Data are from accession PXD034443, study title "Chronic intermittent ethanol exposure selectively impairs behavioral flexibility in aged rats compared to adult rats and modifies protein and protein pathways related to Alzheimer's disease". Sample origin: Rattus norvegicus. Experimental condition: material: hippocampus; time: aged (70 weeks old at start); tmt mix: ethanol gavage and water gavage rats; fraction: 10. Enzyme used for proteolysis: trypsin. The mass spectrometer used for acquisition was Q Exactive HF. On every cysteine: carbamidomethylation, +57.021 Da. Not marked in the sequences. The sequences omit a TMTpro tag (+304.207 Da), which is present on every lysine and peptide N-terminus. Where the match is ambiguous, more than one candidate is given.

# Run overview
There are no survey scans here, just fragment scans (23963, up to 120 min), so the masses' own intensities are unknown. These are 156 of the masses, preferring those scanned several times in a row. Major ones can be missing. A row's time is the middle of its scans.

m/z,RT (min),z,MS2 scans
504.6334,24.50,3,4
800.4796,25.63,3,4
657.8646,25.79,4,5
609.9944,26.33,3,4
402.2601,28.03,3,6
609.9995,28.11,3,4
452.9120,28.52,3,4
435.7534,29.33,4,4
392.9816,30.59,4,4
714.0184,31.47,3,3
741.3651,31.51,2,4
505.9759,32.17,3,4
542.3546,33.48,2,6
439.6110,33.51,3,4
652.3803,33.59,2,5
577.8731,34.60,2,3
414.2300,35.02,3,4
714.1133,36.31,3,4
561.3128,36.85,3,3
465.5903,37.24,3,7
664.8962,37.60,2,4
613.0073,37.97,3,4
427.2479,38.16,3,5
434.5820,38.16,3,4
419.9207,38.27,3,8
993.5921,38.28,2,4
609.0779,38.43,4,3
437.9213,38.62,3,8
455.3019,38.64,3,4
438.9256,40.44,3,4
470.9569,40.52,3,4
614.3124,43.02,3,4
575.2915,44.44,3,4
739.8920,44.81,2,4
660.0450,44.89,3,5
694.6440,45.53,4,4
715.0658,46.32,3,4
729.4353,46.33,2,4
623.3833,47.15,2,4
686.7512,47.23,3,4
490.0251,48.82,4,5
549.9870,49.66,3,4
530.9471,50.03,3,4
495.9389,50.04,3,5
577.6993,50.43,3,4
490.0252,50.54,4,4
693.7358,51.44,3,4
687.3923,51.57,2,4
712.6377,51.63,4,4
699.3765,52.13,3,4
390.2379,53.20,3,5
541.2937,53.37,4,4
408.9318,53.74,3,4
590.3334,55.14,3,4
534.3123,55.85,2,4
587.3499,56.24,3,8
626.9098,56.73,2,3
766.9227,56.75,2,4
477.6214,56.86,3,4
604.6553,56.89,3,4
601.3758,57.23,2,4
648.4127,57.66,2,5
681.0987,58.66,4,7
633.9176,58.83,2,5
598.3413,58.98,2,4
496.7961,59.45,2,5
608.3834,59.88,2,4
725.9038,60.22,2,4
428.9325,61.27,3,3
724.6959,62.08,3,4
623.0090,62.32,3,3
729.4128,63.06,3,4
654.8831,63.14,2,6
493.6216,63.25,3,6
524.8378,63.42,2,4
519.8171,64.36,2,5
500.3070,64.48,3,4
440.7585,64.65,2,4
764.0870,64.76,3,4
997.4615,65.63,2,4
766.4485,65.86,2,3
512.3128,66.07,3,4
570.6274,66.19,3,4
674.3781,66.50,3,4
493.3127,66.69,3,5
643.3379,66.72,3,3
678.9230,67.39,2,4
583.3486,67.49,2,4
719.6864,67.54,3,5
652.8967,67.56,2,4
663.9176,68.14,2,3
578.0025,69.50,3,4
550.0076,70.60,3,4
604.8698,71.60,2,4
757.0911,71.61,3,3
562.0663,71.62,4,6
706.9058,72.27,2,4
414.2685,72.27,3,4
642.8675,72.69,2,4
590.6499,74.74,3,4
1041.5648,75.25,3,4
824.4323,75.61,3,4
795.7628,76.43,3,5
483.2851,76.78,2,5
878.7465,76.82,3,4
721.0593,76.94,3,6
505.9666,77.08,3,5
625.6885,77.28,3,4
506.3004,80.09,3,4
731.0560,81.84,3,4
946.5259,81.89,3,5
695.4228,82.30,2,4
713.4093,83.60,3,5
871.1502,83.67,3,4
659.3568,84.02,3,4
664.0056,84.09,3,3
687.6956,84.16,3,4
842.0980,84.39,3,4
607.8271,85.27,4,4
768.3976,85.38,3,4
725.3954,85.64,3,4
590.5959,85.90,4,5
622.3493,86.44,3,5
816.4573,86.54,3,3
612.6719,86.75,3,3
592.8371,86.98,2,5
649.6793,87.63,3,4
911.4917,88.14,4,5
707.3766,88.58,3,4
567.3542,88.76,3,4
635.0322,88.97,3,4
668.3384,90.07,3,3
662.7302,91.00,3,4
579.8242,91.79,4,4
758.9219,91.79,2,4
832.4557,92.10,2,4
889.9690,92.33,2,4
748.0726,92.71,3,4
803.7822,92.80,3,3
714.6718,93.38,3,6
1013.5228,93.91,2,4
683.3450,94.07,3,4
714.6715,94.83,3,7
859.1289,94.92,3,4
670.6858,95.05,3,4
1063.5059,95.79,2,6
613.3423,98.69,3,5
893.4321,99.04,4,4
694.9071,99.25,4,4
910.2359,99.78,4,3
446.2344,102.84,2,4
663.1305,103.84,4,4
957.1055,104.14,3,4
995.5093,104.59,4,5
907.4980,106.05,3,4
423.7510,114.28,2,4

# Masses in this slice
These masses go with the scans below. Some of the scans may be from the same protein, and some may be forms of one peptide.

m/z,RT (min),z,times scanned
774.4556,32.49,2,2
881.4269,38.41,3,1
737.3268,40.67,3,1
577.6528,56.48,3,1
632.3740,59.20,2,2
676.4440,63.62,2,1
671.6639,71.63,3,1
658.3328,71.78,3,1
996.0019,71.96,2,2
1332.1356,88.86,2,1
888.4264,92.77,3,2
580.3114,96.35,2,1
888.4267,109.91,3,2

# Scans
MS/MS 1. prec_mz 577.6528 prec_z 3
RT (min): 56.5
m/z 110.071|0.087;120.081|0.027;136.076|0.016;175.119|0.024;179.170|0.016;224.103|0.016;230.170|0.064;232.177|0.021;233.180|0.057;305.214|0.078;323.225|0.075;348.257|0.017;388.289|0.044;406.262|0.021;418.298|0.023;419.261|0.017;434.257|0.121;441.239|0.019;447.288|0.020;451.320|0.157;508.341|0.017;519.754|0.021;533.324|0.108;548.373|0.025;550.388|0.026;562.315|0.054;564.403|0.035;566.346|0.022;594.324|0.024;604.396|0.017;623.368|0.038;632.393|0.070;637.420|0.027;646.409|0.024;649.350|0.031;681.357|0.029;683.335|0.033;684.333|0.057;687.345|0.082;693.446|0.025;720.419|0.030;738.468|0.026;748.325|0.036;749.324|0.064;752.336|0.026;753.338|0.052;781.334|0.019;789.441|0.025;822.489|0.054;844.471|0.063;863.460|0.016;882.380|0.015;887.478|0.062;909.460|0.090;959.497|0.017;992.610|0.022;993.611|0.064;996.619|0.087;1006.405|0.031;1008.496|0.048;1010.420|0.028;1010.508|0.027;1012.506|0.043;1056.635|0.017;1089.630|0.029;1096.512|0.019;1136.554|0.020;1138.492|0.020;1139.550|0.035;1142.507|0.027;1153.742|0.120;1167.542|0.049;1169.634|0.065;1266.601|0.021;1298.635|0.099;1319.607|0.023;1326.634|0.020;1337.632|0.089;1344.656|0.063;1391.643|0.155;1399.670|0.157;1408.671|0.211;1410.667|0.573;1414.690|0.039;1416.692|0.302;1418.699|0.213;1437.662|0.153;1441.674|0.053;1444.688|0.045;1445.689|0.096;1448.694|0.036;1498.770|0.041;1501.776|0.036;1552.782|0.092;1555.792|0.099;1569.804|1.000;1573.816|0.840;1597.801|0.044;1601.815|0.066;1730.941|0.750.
Peak annotations:
| m/z | ion |
|---|---|
| 451.32 | y1 |
| 564.40 | y2 |
| 693.45 | y3 |
| 822.49 | y4 |
| 959.50 | y5 |
| 1169.63 | y7 |
| 649.35 | y8^2 |
| 434.26 | b1 |
| 562.32 | b2 |
| 909.46 | b5 |
| 1167.54 | b7 |
| 406.26 | a1 |
| 1139.55 | a7 |
| 1730.94 | precursor |
| 305.21 | tag ion |
Putative peptide: EQPLDEELK, carrying a sodium ion in place of a proton (+21.982 Da) at an undetermined site
Posterior probability: 0.40
From: Sodium/potassium-transporting ATPase subunit alpha-1 (Atp1a1, P06685), if the peptide is right

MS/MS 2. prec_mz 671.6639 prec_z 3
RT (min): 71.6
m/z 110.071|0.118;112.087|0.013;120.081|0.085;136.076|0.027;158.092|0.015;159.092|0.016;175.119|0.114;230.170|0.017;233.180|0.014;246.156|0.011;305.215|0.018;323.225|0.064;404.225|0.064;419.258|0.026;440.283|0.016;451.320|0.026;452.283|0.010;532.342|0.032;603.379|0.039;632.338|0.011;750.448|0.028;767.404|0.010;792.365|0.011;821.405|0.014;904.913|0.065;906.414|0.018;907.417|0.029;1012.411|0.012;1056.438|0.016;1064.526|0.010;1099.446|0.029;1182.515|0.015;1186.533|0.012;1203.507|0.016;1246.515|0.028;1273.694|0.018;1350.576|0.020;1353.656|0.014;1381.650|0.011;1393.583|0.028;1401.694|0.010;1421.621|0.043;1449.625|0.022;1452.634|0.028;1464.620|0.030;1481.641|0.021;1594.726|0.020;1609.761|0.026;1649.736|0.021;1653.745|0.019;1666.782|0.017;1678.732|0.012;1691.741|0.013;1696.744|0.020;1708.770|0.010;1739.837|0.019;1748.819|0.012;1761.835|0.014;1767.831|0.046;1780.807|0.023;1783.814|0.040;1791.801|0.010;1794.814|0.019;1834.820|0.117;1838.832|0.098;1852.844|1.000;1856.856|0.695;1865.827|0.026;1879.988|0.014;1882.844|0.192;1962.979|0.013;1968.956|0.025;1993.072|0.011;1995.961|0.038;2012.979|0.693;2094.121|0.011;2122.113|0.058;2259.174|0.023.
Peak annotations: none made
Putative peptide: no peptide assigned

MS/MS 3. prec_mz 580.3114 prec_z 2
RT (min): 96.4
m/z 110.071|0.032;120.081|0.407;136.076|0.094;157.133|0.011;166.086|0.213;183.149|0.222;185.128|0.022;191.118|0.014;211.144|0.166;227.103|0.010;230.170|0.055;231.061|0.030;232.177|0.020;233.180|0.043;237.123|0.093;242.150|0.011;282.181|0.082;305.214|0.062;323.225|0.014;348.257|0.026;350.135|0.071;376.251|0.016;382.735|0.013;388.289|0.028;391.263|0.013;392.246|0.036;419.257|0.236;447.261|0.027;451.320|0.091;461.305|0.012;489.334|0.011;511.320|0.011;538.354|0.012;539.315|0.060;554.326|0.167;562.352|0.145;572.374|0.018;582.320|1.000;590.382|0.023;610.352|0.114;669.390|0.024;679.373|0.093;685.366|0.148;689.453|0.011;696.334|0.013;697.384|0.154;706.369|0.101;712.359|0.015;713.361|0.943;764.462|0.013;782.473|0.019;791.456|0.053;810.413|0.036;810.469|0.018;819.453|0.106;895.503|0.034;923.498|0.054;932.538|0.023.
Peak annotations:
| m/z | ion |
|---|---|
| 166.09 | y1 |
| 237.12 | y2 |
| 447.26 | y4 |
| 419.26 | b1 |
| 582.32 | b2 |
| 713.36 | b3 |
| 810.41 | b4 |
| 923.50 | b5 |
| 696.33 | b3-17 |
| 391.26 | a1 |
| 554.33 | a2 |
| 685.37 | a3 |
| 895.50 | a5 |
| 157.13 | internal LA-28 |
| 183.15 | internal PL-28 |
| 185.13 | internal LA |
| 211.14 | internal PL |
| 282.18 | internal PLA |
| 120.08 | imm F |
| 136.08 | imm Y |
| 305.21 | tag ion |
Putative peptide: NYMPLAF
Posterior probability: 0.98
From: Dynactin subunit 4 (Dctn4, Q9QUR2)

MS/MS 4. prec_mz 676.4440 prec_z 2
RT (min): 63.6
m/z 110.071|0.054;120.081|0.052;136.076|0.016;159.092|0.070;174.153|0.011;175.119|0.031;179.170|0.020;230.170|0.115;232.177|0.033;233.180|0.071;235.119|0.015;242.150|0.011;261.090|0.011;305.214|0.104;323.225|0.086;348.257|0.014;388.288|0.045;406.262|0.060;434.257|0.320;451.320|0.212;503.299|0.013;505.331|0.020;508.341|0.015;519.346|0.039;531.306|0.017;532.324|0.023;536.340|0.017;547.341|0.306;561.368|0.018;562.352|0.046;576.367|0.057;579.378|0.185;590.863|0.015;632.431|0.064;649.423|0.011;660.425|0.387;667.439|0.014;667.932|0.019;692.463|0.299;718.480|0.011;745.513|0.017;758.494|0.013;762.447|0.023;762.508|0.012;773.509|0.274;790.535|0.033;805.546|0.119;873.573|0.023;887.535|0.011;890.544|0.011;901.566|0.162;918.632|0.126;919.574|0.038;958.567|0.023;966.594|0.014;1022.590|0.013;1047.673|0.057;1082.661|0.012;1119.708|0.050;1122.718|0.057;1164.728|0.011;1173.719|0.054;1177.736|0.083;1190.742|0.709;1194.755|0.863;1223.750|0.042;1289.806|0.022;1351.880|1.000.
Peak annotations:
| m/z | ion |
|---|---|
| 451.32 | y1 |
| 508.34 | y2 |
| 579.38 | y3 |
| 692.46 | y4 |
| 805.55 | y5 |
| 918.63 | y6 |
| 434.26 | b1 |
| 547.34 | b2 |
| 660.43 | b3 |
| 773.51 | b4 |
| 901.57 | b6 |
| 561.37 | y3-18 |
| 562.35 | y3-17 |
| 406.26 | a1 |
| 519.35 | a2 |
| 632.43 | a3 |
| 745.51 | a4 |
| 873.57 | a6 |
| 667.44 | precursor-18^2 |
| 667.93 | precursor-17^2 |
| 1351.88 | precursor |
| 242.15 | internal LAG |
| 305.21 | tag ion |
Putative peptide: ELILAGK
Posterior probability: 0.60
Not ruled out: ELLLAGK, 0.40
Leucine and isoleucine cannot be told apart here.
From: Dynactin subunit 4 (Dctn4, Q9QUR2)

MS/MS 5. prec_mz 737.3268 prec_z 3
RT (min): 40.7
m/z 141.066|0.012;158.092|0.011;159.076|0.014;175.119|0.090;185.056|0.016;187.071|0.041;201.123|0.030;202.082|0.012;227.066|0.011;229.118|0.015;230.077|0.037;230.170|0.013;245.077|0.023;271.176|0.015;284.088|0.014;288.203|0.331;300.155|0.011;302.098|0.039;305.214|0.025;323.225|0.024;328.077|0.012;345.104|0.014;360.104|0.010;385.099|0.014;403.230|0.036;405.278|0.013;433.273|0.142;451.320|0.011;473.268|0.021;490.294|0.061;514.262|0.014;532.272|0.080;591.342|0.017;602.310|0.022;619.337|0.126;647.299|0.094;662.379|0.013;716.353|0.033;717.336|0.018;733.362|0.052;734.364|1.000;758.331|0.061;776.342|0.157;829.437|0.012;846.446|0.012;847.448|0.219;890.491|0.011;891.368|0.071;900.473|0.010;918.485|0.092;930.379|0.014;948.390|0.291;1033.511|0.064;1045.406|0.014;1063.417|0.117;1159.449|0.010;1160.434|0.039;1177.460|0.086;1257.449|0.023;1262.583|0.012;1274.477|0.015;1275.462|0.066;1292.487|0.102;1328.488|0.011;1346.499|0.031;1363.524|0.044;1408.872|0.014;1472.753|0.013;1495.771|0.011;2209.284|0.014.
Peak annotations:
| m/z | ion |
|---|---|
| 175.12 | y1 |
| 288.20 | y2 |
| 403.23 | y3 |
| 532.27 | y4 |
| 647.30 | y5 |
| 776.34 | y6 |
| 891.37 | y7 |
| 948.39 | y8 |
| 1063.42 | y9 |
| 1177.46 | y10 |
| 1292.49 | y11 |
| 1363.52 | y12 |
| 433.27 | b1 |
| 490.29 | b2 |
| 619.34 | b3 |
| 734.36 | b4 |
| 847.45 | b5 |
| 918.49 | b6 |
| 1033.51 | b7 |
| 1262.58 | b9 |
| 158.09 | y1-17 |
| 271.18 | y2-17 |
| 514.26 | y4-18 |
| 758.33 | y6-18 |
| 930.38 | y8-18 |
| 1045.41 | y9-18 |
| 1159.45 | y10-18 |
| 1160.43 | y10-17 |
| 1274.48 | y11-18 |
| 1275.46 | y11-17 |
| 1346.50 | y12-17 |
| 473.27 | b2-17 |
| 602.31 | b3-17 |
| 716.35 | b4-18 |
| 717.34 | b4-17 |
| 829.44 | b5-18 |
| 900.47 | b6-18 |
| 405.28 | a1 |
| 591.34 | a3 |
| 890.49 | a6 |
| 159.08 | internal GE-28 |
| 187.07 | internal GE |
| 201.12 | internal DL-28 |
| 202.08 | internal DN-28 |
| 227.07 | internal ED-18 |
| 229.12 | internal DL |
| 230.08 | internal DN |
| 245.08 | internal ED |
| 284.09 | internal GED-18 |
| 300.16 | internal DLA |
| 302.10 | internal GED |
| 345.10 | internal DND |
| 360.10 | internal DED |
| 305.21 | tag ion |
Putative peptide: QGEDLADNDGDEDEDIR
Posterior probability: 0.99
From: Neuroligin-3 (Nlgn3, Q62889)

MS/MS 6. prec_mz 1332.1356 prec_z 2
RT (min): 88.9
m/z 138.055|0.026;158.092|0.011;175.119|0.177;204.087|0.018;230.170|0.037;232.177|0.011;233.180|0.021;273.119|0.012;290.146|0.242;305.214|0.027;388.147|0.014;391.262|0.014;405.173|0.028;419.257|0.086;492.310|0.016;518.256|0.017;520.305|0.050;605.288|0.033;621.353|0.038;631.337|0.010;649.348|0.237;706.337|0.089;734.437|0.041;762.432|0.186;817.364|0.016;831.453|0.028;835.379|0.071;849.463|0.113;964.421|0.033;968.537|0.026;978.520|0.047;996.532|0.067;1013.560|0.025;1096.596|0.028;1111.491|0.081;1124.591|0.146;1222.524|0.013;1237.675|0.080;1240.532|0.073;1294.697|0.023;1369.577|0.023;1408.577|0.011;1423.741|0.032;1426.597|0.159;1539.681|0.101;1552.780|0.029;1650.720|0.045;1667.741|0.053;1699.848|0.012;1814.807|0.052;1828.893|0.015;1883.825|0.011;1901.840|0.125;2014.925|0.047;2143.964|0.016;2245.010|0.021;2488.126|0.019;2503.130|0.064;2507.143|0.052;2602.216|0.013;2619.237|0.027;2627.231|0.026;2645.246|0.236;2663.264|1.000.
Peak annotations:
| m/z | ion |
|---|---|
| 175.12 | y1 |
| 290.15 | y2 |
| 405.17 | y3 |
| 518.26 | y4 |
| 605.29 | y5 |
| 706.34 | y6 |
| 835.38 | y7 |
| 964.42 | y8 |
| 1111.49 | y9 |
| 1240.53 | y10 |
| 1369.58 | y11 |
| 1426.60 | y12 |
| 1539.68 | y13 |
| 1667.74 | y14 |
| 1814.81 | y15 |
| 1901.84 | y16 |
| 2014.93 | y17 |
| 2143.96 | y18 |
| 2245.01 | y19 |
| 419.26 | b1 |
| 520.31 | b2 |
| 649.35 | b3 |
| 762.43 | b4 |
| 849.46 | b5 |
| 996.53 | b6 |
| 1124.59 | b7 |
| 1237.68 | b8 |
| 1294.70 | b9 |
| 1423.74 | b10 |
| 1552.78 | b11 |
| 1699.85 | b12 |
| 1828.89 | b13 |
| 158.09 | y1-17 |
| 273.12 | y2-17 |
| 388.15 | y3-17 |
| 817.36 | y7-18 |
| 1222.52 | y10-18 |
| 1408.58 | y12-18 |
| 1650.72 | y14-17 |
| 1883.83 | y16-18 |
| 631.34 | b3-18 |
| 831.45 | b5-18 |
| 978.52 | b6-18 |
| 391.26 | a1 |
| 492.31 | a2 |
| 621.35 | a3 |
| 734.44 | a4 |
| 968.54 | a6 |
| 1096.60 | a7 |
| 2663.26 | precursor |
| 305.21 | tag ion |
Putative peptide: NTEISFQLGEEFEETSIDDR
Posterior probability: 0.99
From: Fatty acid-binding protein, brain (Fabp7, P55051)

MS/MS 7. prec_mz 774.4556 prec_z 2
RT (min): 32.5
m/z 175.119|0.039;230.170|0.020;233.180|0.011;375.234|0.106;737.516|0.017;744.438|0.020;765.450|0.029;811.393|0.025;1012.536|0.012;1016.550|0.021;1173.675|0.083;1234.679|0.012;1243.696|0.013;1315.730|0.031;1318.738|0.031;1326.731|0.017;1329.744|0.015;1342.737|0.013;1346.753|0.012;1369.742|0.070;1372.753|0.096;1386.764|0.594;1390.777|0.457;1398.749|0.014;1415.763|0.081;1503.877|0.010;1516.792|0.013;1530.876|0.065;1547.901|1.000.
Peak annotations:
| m/z | ion |
|---|---|
| 175.12 | y1 |
| 375.23 | y3 |
| 811.39 | y7 |
| 737.52 | b1 |
| 1173.68 | b5 |
| 765.45 | precursor-18^2 |
| 1547.90 | precursor |
Putative peptide: KYGTDLSR
Posterior probability: 0.90
From: Sodium/potassium-transporting ATPase subunit alpha-1 (Atp1a1, P06685)

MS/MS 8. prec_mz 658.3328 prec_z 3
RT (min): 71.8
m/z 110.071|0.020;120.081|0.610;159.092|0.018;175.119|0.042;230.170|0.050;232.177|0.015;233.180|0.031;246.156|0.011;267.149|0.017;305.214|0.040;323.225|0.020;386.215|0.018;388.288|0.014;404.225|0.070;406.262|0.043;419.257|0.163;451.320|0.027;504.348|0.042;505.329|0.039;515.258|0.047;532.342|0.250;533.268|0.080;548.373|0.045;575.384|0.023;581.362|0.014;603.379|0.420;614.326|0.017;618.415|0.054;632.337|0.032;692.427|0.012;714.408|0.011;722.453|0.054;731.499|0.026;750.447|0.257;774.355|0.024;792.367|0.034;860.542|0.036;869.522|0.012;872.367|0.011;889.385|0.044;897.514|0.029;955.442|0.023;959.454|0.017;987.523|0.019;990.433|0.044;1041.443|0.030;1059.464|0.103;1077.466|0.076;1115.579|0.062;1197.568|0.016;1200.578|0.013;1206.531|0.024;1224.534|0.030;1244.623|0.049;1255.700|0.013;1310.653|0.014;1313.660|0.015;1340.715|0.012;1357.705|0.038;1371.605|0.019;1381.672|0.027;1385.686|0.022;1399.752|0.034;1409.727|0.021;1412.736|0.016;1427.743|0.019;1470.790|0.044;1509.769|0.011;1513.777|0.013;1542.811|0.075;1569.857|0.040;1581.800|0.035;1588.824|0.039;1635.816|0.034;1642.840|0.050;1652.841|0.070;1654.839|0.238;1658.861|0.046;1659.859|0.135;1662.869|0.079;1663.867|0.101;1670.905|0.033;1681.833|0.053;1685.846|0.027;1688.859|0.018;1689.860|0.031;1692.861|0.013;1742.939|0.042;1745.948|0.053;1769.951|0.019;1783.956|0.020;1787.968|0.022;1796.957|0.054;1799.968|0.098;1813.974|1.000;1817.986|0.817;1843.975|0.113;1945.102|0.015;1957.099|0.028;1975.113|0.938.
Peak annotations: none made
Putative peptide: not identified

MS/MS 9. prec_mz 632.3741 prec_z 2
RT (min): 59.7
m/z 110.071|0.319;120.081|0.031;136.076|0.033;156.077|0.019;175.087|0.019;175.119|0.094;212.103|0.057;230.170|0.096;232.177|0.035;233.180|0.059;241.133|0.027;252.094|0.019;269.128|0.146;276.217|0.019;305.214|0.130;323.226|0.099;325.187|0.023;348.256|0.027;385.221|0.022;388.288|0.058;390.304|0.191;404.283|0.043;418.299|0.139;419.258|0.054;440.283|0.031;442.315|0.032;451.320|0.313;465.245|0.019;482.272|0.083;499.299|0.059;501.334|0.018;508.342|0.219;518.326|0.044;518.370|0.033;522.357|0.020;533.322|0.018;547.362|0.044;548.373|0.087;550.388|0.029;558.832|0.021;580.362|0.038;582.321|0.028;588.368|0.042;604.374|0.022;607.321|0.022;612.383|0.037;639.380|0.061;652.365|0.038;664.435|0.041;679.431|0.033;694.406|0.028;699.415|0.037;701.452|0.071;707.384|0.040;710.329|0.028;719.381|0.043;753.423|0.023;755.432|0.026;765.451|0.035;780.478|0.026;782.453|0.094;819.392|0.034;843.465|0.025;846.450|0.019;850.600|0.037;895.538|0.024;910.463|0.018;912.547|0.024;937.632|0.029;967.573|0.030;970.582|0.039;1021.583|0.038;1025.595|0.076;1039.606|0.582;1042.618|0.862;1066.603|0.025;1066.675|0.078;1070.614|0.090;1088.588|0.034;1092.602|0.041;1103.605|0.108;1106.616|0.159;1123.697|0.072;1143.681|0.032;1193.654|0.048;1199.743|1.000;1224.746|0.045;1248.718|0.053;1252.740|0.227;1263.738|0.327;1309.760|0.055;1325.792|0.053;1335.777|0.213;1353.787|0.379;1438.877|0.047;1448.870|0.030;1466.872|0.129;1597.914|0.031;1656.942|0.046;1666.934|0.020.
Peak annotations:
| m/z | ion |
|---|---|
| 175.12 | y1 |
| 499.30 | y4 |
| 612.38 | y5 |
| 699.42 | y6 |
| 846.45 | y7 |
| 418.30 | b1 |
| 652.37 | b3 |
| 765.45 | b4 |
| 385.22 | y3-17 |
| 482.27 | y4-17 |
| 782.45 | y7-64 |
| 501.33 | b2-64 |
| 588.37 | b3-64 |
| 701.45 | b4-64 |
| 912.55 | b6-64 |
| 390.30 | a1 |
| 1263.74 | precursor |
| 305.21 | tag ion |
Putative peptide: IM(+15.99)SIPNLR
Posterior probability: 0.85
Not ruled out: LM(+15.99)SLPNIR, 0.05
Leucine and isoleucine cannot be told apart here.
From: Dynactin subunit 4 (Dctn4, Q9QUR2)

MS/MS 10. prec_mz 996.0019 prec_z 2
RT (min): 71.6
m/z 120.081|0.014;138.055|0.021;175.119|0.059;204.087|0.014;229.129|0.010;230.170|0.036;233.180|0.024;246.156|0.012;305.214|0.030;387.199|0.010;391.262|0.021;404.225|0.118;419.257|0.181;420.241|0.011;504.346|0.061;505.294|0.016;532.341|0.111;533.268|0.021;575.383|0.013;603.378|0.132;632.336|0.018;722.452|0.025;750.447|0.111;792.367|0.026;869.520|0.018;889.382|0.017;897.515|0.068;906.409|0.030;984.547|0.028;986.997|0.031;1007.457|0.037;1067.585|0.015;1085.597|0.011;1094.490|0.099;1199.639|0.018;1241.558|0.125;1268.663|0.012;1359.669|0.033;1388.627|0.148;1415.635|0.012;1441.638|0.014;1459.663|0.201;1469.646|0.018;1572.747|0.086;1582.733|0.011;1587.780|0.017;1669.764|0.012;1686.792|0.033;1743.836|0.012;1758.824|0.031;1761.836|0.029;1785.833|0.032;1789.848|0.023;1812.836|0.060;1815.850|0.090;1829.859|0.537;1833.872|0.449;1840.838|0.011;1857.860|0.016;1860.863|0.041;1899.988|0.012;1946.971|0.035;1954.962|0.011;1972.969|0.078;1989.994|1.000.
Peak annotations:
| m/z | ion |
|---|---|
| 175.12 | y1 |
| 246.16 | y2 |
| 404.23 | y4 |
| 533.27 | y5 |
| 632.34 | y6 |
| 792.37 | y7 |
| 906.41 | y8 |
| 1007.46 | y9 |
| 1094.49 | y10 |
| 1241.56 | y11 |
| 1388.63 | y12 |
| 1459.66 | y13 |
| 1572.75 | y14 |
| 419.26 | b1 |
| 532.34 | b2 |
| 603.38 | b3 |
| 750.45 | b4 |
| 897.52 | b5 |
| 984.55 | b6 |
| 1085.60 | b7 |
| 1199.64 | b8 |
| 1359.67 | b9 |
| 1587.78 | b11 |
| 229.13 | y2-17 |
| 387.20 | y4-17 |
| 889.38 | y8-17 |
| 1067.59 | b7-18 |
| 391.26 | a1 |
| 504.35 | a2 |
| 575.38 | a3 |
| 722.45 | a4 |
| 869.52 | a5 |
| 987.00 | precursor-18^2 |
| 120.08 | imm F |
| 305.21 | tag ion |
Putative peptide: NIAFFSTNCVEGTAR
Posterior probability: 0.99
From: Sodium/potassium-transporting ATPase subunit alpha-1 (Atp1a1, P06685)

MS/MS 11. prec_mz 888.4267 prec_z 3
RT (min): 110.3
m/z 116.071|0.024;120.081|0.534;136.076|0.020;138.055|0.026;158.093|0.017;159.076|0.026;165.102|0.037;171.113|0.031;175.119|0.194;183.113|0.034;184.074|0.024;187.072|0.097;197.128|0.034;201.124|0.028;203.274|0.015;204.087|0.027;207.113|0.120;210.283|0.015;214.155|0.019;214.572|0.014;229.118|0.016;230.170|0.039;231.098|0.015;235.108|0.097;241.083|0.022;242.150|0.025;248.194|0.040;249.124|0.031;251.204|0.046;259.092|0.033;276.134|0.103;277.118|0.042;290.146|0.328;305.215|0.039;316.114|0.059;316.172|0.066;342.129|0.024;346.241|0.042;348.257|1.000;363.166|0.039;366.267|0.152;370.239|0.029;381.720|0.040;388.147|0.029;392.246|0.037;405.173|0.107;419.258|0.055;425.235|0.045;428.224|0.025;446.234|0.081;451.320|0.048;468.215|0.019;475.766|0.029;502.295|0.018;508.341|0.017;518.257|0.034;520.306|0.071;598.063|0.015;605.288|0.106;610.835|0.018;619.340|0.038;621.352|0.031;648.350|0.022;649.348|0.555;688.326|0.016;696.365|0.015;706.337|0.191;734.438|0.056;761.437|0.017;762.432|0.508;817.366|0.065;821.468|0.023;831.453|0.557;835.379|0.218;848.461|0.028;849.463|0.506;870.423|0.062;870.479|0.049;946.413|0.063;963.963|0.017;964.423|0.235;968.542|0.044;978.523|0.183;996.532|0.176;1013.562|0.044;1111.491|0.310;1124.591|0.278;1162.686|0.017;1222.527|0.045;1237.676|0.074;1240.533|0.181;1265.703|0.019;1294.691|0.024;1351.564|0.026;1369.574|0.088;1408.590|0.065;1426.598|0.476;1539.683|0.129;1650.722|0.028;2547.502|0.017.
The same neutral mass as scan 6, at another charge, but 21 min later. The peaks in common include scan 6's y6, y7, y8, y9, y10, y11, y12 and y13.
Peak annotations:
| m/z | ion |
|---|---|
| 175.12 | y1 |
| 290.15 | y2 |
| 405.17 | y3 |
| 518.26 | y4 |
| 605.29 | y5 |
| 706.34 | y6 |
| 835.38 | y7 |
| 964.42 | y8 |
| 1111.49 | y9 |
| 1240.53 | y10 |
| 1369.57 | y11 |
| 1426.60 | y12 |
| 1539.68 | y13 |
| 419.26 | b1 |
| 520.31 | b2 |
| 649.35 | b3 |
| 762.43 | b4 |
| 849.46 | b5 |
| 996.53 | b6 |
| 1124.59 | b7 |
| 1237.68 | b8 |
| 1294.69 | b9 |
| 158.09 | y1-17 |
| 388.15 | y3-17 |
| 688.33 | y6-18 |
| 817.37 | y7-18 |
| 946.41 | y8-18 |
| 1222.53 | y10-18 |
| 1351.56 | y11-18 |
| 1408.59 | y12-18 |
| 1650.72 | y14-17 |
| 502.30 | b2-18 |
| 831.45 | b5-18 |
| 978.52 | b6-18 |
| 621.35 | a3 |
| 734.44 | a4 |
| 821.47 | a5 |
| 968.54 | a6 |
| 159.08 | internal GE-28 |
| 171.11 | internal LG |
| 183.11 | internal IS-18 |
| 187.07 | internal GE |
| 201.12 | internal IS |
| 207.11 | internal SF-28 |
| 214.16 | internal QL-28 |
| 229.12 | internal ID |
| 231.10 | internal TE |
| 235.11 | internal SF |
| 241.08 | internal EE-18 |
| 242.15 | internal QL |
| 249.12 | internal EF-28 |
| 259.09 | internal EE |
| 276.13 | internal FQ |
| 277.12 | internal EF |
| 316.11 | internal GEE |
| 363.17 | internal SFQ |
| 120.08 | imm F |
| 305.22 | tag ion |
Putative peptide: NTEISFQLGEEFEETSIDDR
Posterior probability: 0.99
From: Fatty acid-binding protein, brain (Fabp7, P55051)

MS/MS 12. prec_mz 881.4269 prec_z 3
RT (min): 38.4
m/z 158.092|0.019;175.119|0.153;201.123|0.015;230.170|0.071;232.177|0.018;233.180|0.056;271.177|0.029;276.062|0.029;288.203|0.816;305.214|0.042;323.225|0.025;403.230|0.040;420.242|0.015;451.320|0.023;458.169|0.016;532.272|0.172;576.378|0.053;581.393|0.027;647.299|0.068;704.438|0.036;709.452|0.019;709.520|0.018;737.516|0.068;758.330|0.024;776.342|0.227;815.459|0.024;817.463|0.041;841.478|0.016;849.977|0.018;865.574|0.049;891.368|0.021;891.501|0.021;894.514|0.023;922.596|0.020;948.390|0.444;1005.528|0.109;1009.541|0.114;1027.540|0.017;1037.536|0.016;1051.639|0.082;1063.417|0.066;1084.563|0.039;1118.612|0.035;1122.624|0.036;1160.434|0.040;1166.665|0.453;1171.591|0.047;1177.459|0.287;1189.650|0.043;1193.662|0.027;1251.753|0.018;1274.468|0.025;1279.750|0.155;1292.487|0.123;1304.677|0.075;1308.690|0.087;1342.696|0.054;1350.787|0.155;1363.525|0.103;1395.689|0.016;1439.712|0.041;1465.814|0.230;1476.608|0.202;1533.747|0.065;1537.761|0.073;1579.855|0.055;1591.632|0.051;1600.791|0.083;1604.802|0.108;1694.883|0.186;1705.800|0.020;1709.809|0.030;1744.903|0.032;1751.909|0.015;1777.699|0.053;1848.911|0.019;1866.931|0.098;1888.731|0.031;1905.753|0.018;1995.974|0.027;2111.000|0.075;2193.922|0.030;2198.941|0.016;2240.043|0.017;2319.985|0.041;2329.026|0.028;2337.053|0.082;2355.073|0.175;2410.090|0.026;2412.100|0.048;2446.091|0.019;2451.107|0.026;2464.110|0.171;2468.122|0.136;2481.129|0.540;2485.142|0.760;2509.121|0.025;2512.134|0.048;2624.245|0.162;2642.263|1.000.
Compared with scan 5, the neutral mass is about 432.30 Da heavier. Shared peaks include scan 5's y5, y6, y7, y8, y9, y10, y11 and y12. Moved by the same mass: that scan's b1 to 865.57 (b2 here), b2 to 922.60 (b3 here), b3 to 1051.64 (b4 here), b4 to 1166.67 (b5 here), b5 to 1279.75 (b6 here).
Peak annotations:
| m/z | ion |
|---|---|
| 175.12 | y1 |
| 288.20 | y2 |
| 403.23 | y3 |
| 532.27 | y4 |
| 647.30 | y5 |
| 776.34 | y6 |
| 891.37 | y7 |
| 948.39 | y8 |
| 1063.42 | y9 |
| 1177.46 | y10 |
| 1292.49 | y11 |
| 1363.53 | y12 |
| 1476.61 | y13 |
| 1591.63 | y14 |
| 1777.70 | y16 |
| 1905.75 | y17 |
| 737.52 | b1 |
| 865.57 | b2 |
| 922.60 | b3 |
| 1051.64 | b4 |
| 1166.67 | b5 |
| 1279.75 | b6 |
| 1350.79 | b7 |
| 1465.81 | b8 |
| 1579.86 | b9 |
| 1694.88 | b10 |
| 1751.91 | b11 |
| 1866.93 | b12 |
| 1995.97 | b13 |
| 2111.00 | b14 |
| 2240.04 | b15 |
| 2355.07 | b16 |
| 158.09 | y1-17 |
| 271.18 | y2-17 |
| 758.33 | y6-18 |
| 1160.43 | y10-17 |
| 1274.47 | y11-18 |
| 1888.73 | y17-17 |
| 1848.91 | b12-18 |
| 2337.05 | b16-18 |
| 2451.11 | b17-17 |
| 709.52 | a1 |
| 1251.75 | a6 |
| 2642.26 | precursor |
| 305.21 | tag ion |
Putative peptide: KQGEDLADNDGDEDEDIR
Posterior probability: 0.99
From: Neuroligin-3 (Nlgn3, Q62889)

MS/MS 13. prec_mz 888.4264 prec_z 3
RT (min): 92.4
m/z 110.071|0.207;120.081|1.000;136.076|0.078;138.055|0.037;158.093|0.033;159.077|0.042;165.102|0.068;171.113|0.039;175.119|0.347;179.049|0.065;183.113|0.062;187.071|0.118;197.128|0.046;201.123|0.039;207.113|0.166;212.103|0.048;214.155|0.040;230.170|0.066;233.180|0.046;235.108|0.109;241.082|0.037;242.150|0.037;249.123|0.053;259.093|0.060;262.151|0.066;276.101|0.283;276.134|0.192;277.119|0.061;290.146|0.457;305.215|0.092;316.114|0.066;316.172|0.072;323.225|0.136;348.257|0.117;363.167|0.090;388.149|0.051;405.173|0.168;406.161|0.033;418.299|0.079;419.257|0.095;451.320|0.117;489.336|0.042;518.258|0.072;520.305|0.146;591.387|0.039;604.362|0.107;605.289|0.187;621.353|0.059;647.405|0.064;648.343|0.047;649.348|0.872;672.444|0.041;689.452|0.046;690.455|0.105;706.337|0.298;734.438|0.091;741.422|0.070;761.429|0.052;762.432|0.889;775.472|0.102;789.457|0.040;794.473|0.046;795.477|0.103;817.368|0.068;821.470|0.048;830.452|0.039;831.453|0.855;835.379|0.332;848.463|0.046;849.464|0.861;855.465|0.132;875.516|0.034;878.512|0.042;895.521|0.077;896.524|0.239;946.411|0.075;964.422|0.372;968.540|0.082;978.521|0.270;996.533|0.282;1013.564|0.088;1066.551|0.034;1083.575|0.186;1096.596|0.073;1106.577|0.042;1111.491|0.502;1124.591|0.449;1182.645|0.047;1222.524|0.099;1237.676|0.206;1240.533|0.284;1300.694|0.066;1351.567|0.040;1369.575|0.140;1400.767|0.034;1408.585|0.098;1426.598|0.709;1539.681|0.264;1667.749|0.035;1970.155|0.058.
The same neutral mass as scan 6, at another charge, but 4 min later. The peaks in common include that scan's y7, y8, y9, y10, y11, y12, y13 and y14.
Peak annotations:
| m/z | ion |
|---|---|
| 175.12 | y1 |
| 290.15 | y2 |
| 405.17 | y3 |
| 518.26 | y4 |
| 605.29 | y5 |
| 706.34 | y6 |
| 835.38 | y7 |
| 964.42 | y8 |
| 1111.49 | y9 |
| 1240.53 | y10 |
| 1369.58 | y11 |
| 1426.60 | y12 |
| 1539.68 | y13 |
| 1667.75 | y14 |
| 419.26 | b1 |
| 520.31 | b2 |
| 649.35 | b3 |
| 762.43 | b4 |
| 849.46 | b5 |
| 996.53 | b6 |
| 1124.59 | b7 |
| 1237.68 | b8 |
| 158.09 | y1-17 |
| 388.15 | y3-17 |
| 817.37 | y7-18 |
| 946.41 | y8-18 |
| 1222.52 | y10-18 |
| 1351.57 | y11-18 |
| 1408.59 | y12-18 |
| 831.45 | b5-18 |
| 978.52 | b6-18 |
| 1106.58 | b7-18 |
| 621.35 | a3 |
| 734.44 | a4 |
| 821.47 | a5 |
| 968.54 | a6 |
| 1096.60 | a7 |
| 159.08 | internal GE-28 |
| 171.11 | internal LG |
| 183.11 | internal IS-18 |
| 187.07 | internal GE |
| 201.12 | internal IS |
| 207.11 | internal SF-28 |
| 214.16 | internal QL-28 |
| 235.11 | internal SF |
| 241.08 | internal EE-18 |
| 242.15 | internal QL |
| 249.12 | internal EF-28 |
| 259.09 | internal EE |
| 276.13 | internal FQ |
| 277.12 | internal EF |
| 316.11 | internal GEE |
| 363.17 | internal SFQ |
| 406.16 | internal EEF |
| 120.08 | imm F |
| 305.22 | tag ion |
Putative peptide: NTEISFQLGEEFEETSIDDR
Posterior probability: 0.99
From: Fatty acid-binding protein, brain (Fabp7, P55051)

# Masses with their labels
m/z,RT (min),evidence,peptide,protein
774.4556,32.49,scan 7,KYGTDLSR,Atp1a1
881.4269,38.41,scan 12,KQGEDLADNDGDEDEDIR,Nlgn3
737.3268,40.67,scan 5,QGEDLADNDGDEDEDIR,Nlgn3
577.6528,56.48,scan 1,EQPLDEELK with a sodium ion in place of a proton (+21.982 Da) (unlocalised) (only a guess),"Atp1a1, if the peptide is right"
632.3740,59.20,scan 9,IM(+15.99)SIPNLR,Dctn4
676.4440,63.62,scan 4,ELILAGK (I or L uncertain),Dctn4
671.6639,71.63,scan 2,no label,-
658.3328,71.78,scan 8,no label,-
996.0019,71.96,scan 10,NIAFFSTNCVEGTAR,Atp1a1
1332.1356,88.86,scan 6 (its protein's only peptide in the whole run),NTEISFQLGEEFEETSIDDR,Fabp7 (rests on one peptide)
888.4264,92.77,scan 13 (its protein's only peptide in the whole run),NTEISFQLGEEFEETSIDDR,Fabp7 (rests on one peptide)
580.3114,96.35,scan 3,NYMPLAF,Dctn4
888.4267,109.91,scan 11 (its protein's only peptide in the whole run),NTEISFQLGEEFEETSIDDR,Fabp7 (rests on one peptide)

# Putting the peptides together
- Scans 3, 4 and 9: 3 peptides of Dynactin subunit 4 (Dctn4, Q9QUR2). These scans cover residues 172-178, 318-325 and 371-377 of its 467 residues.
- Scans 5 and 12: 2 peptides of Neuroligin-3 (Nlgn3, Q62889). These scans cover residues 178-195 of its 848 residues.
- Scans 7 and 10: 2 peptides of Sodium/potassium-transporting ATPase subunit alpha-1 (Atp1a1, P06685). These scans cover residues 54-61 and 241-255 of its 1023 residues. Scan 1 may belong here too.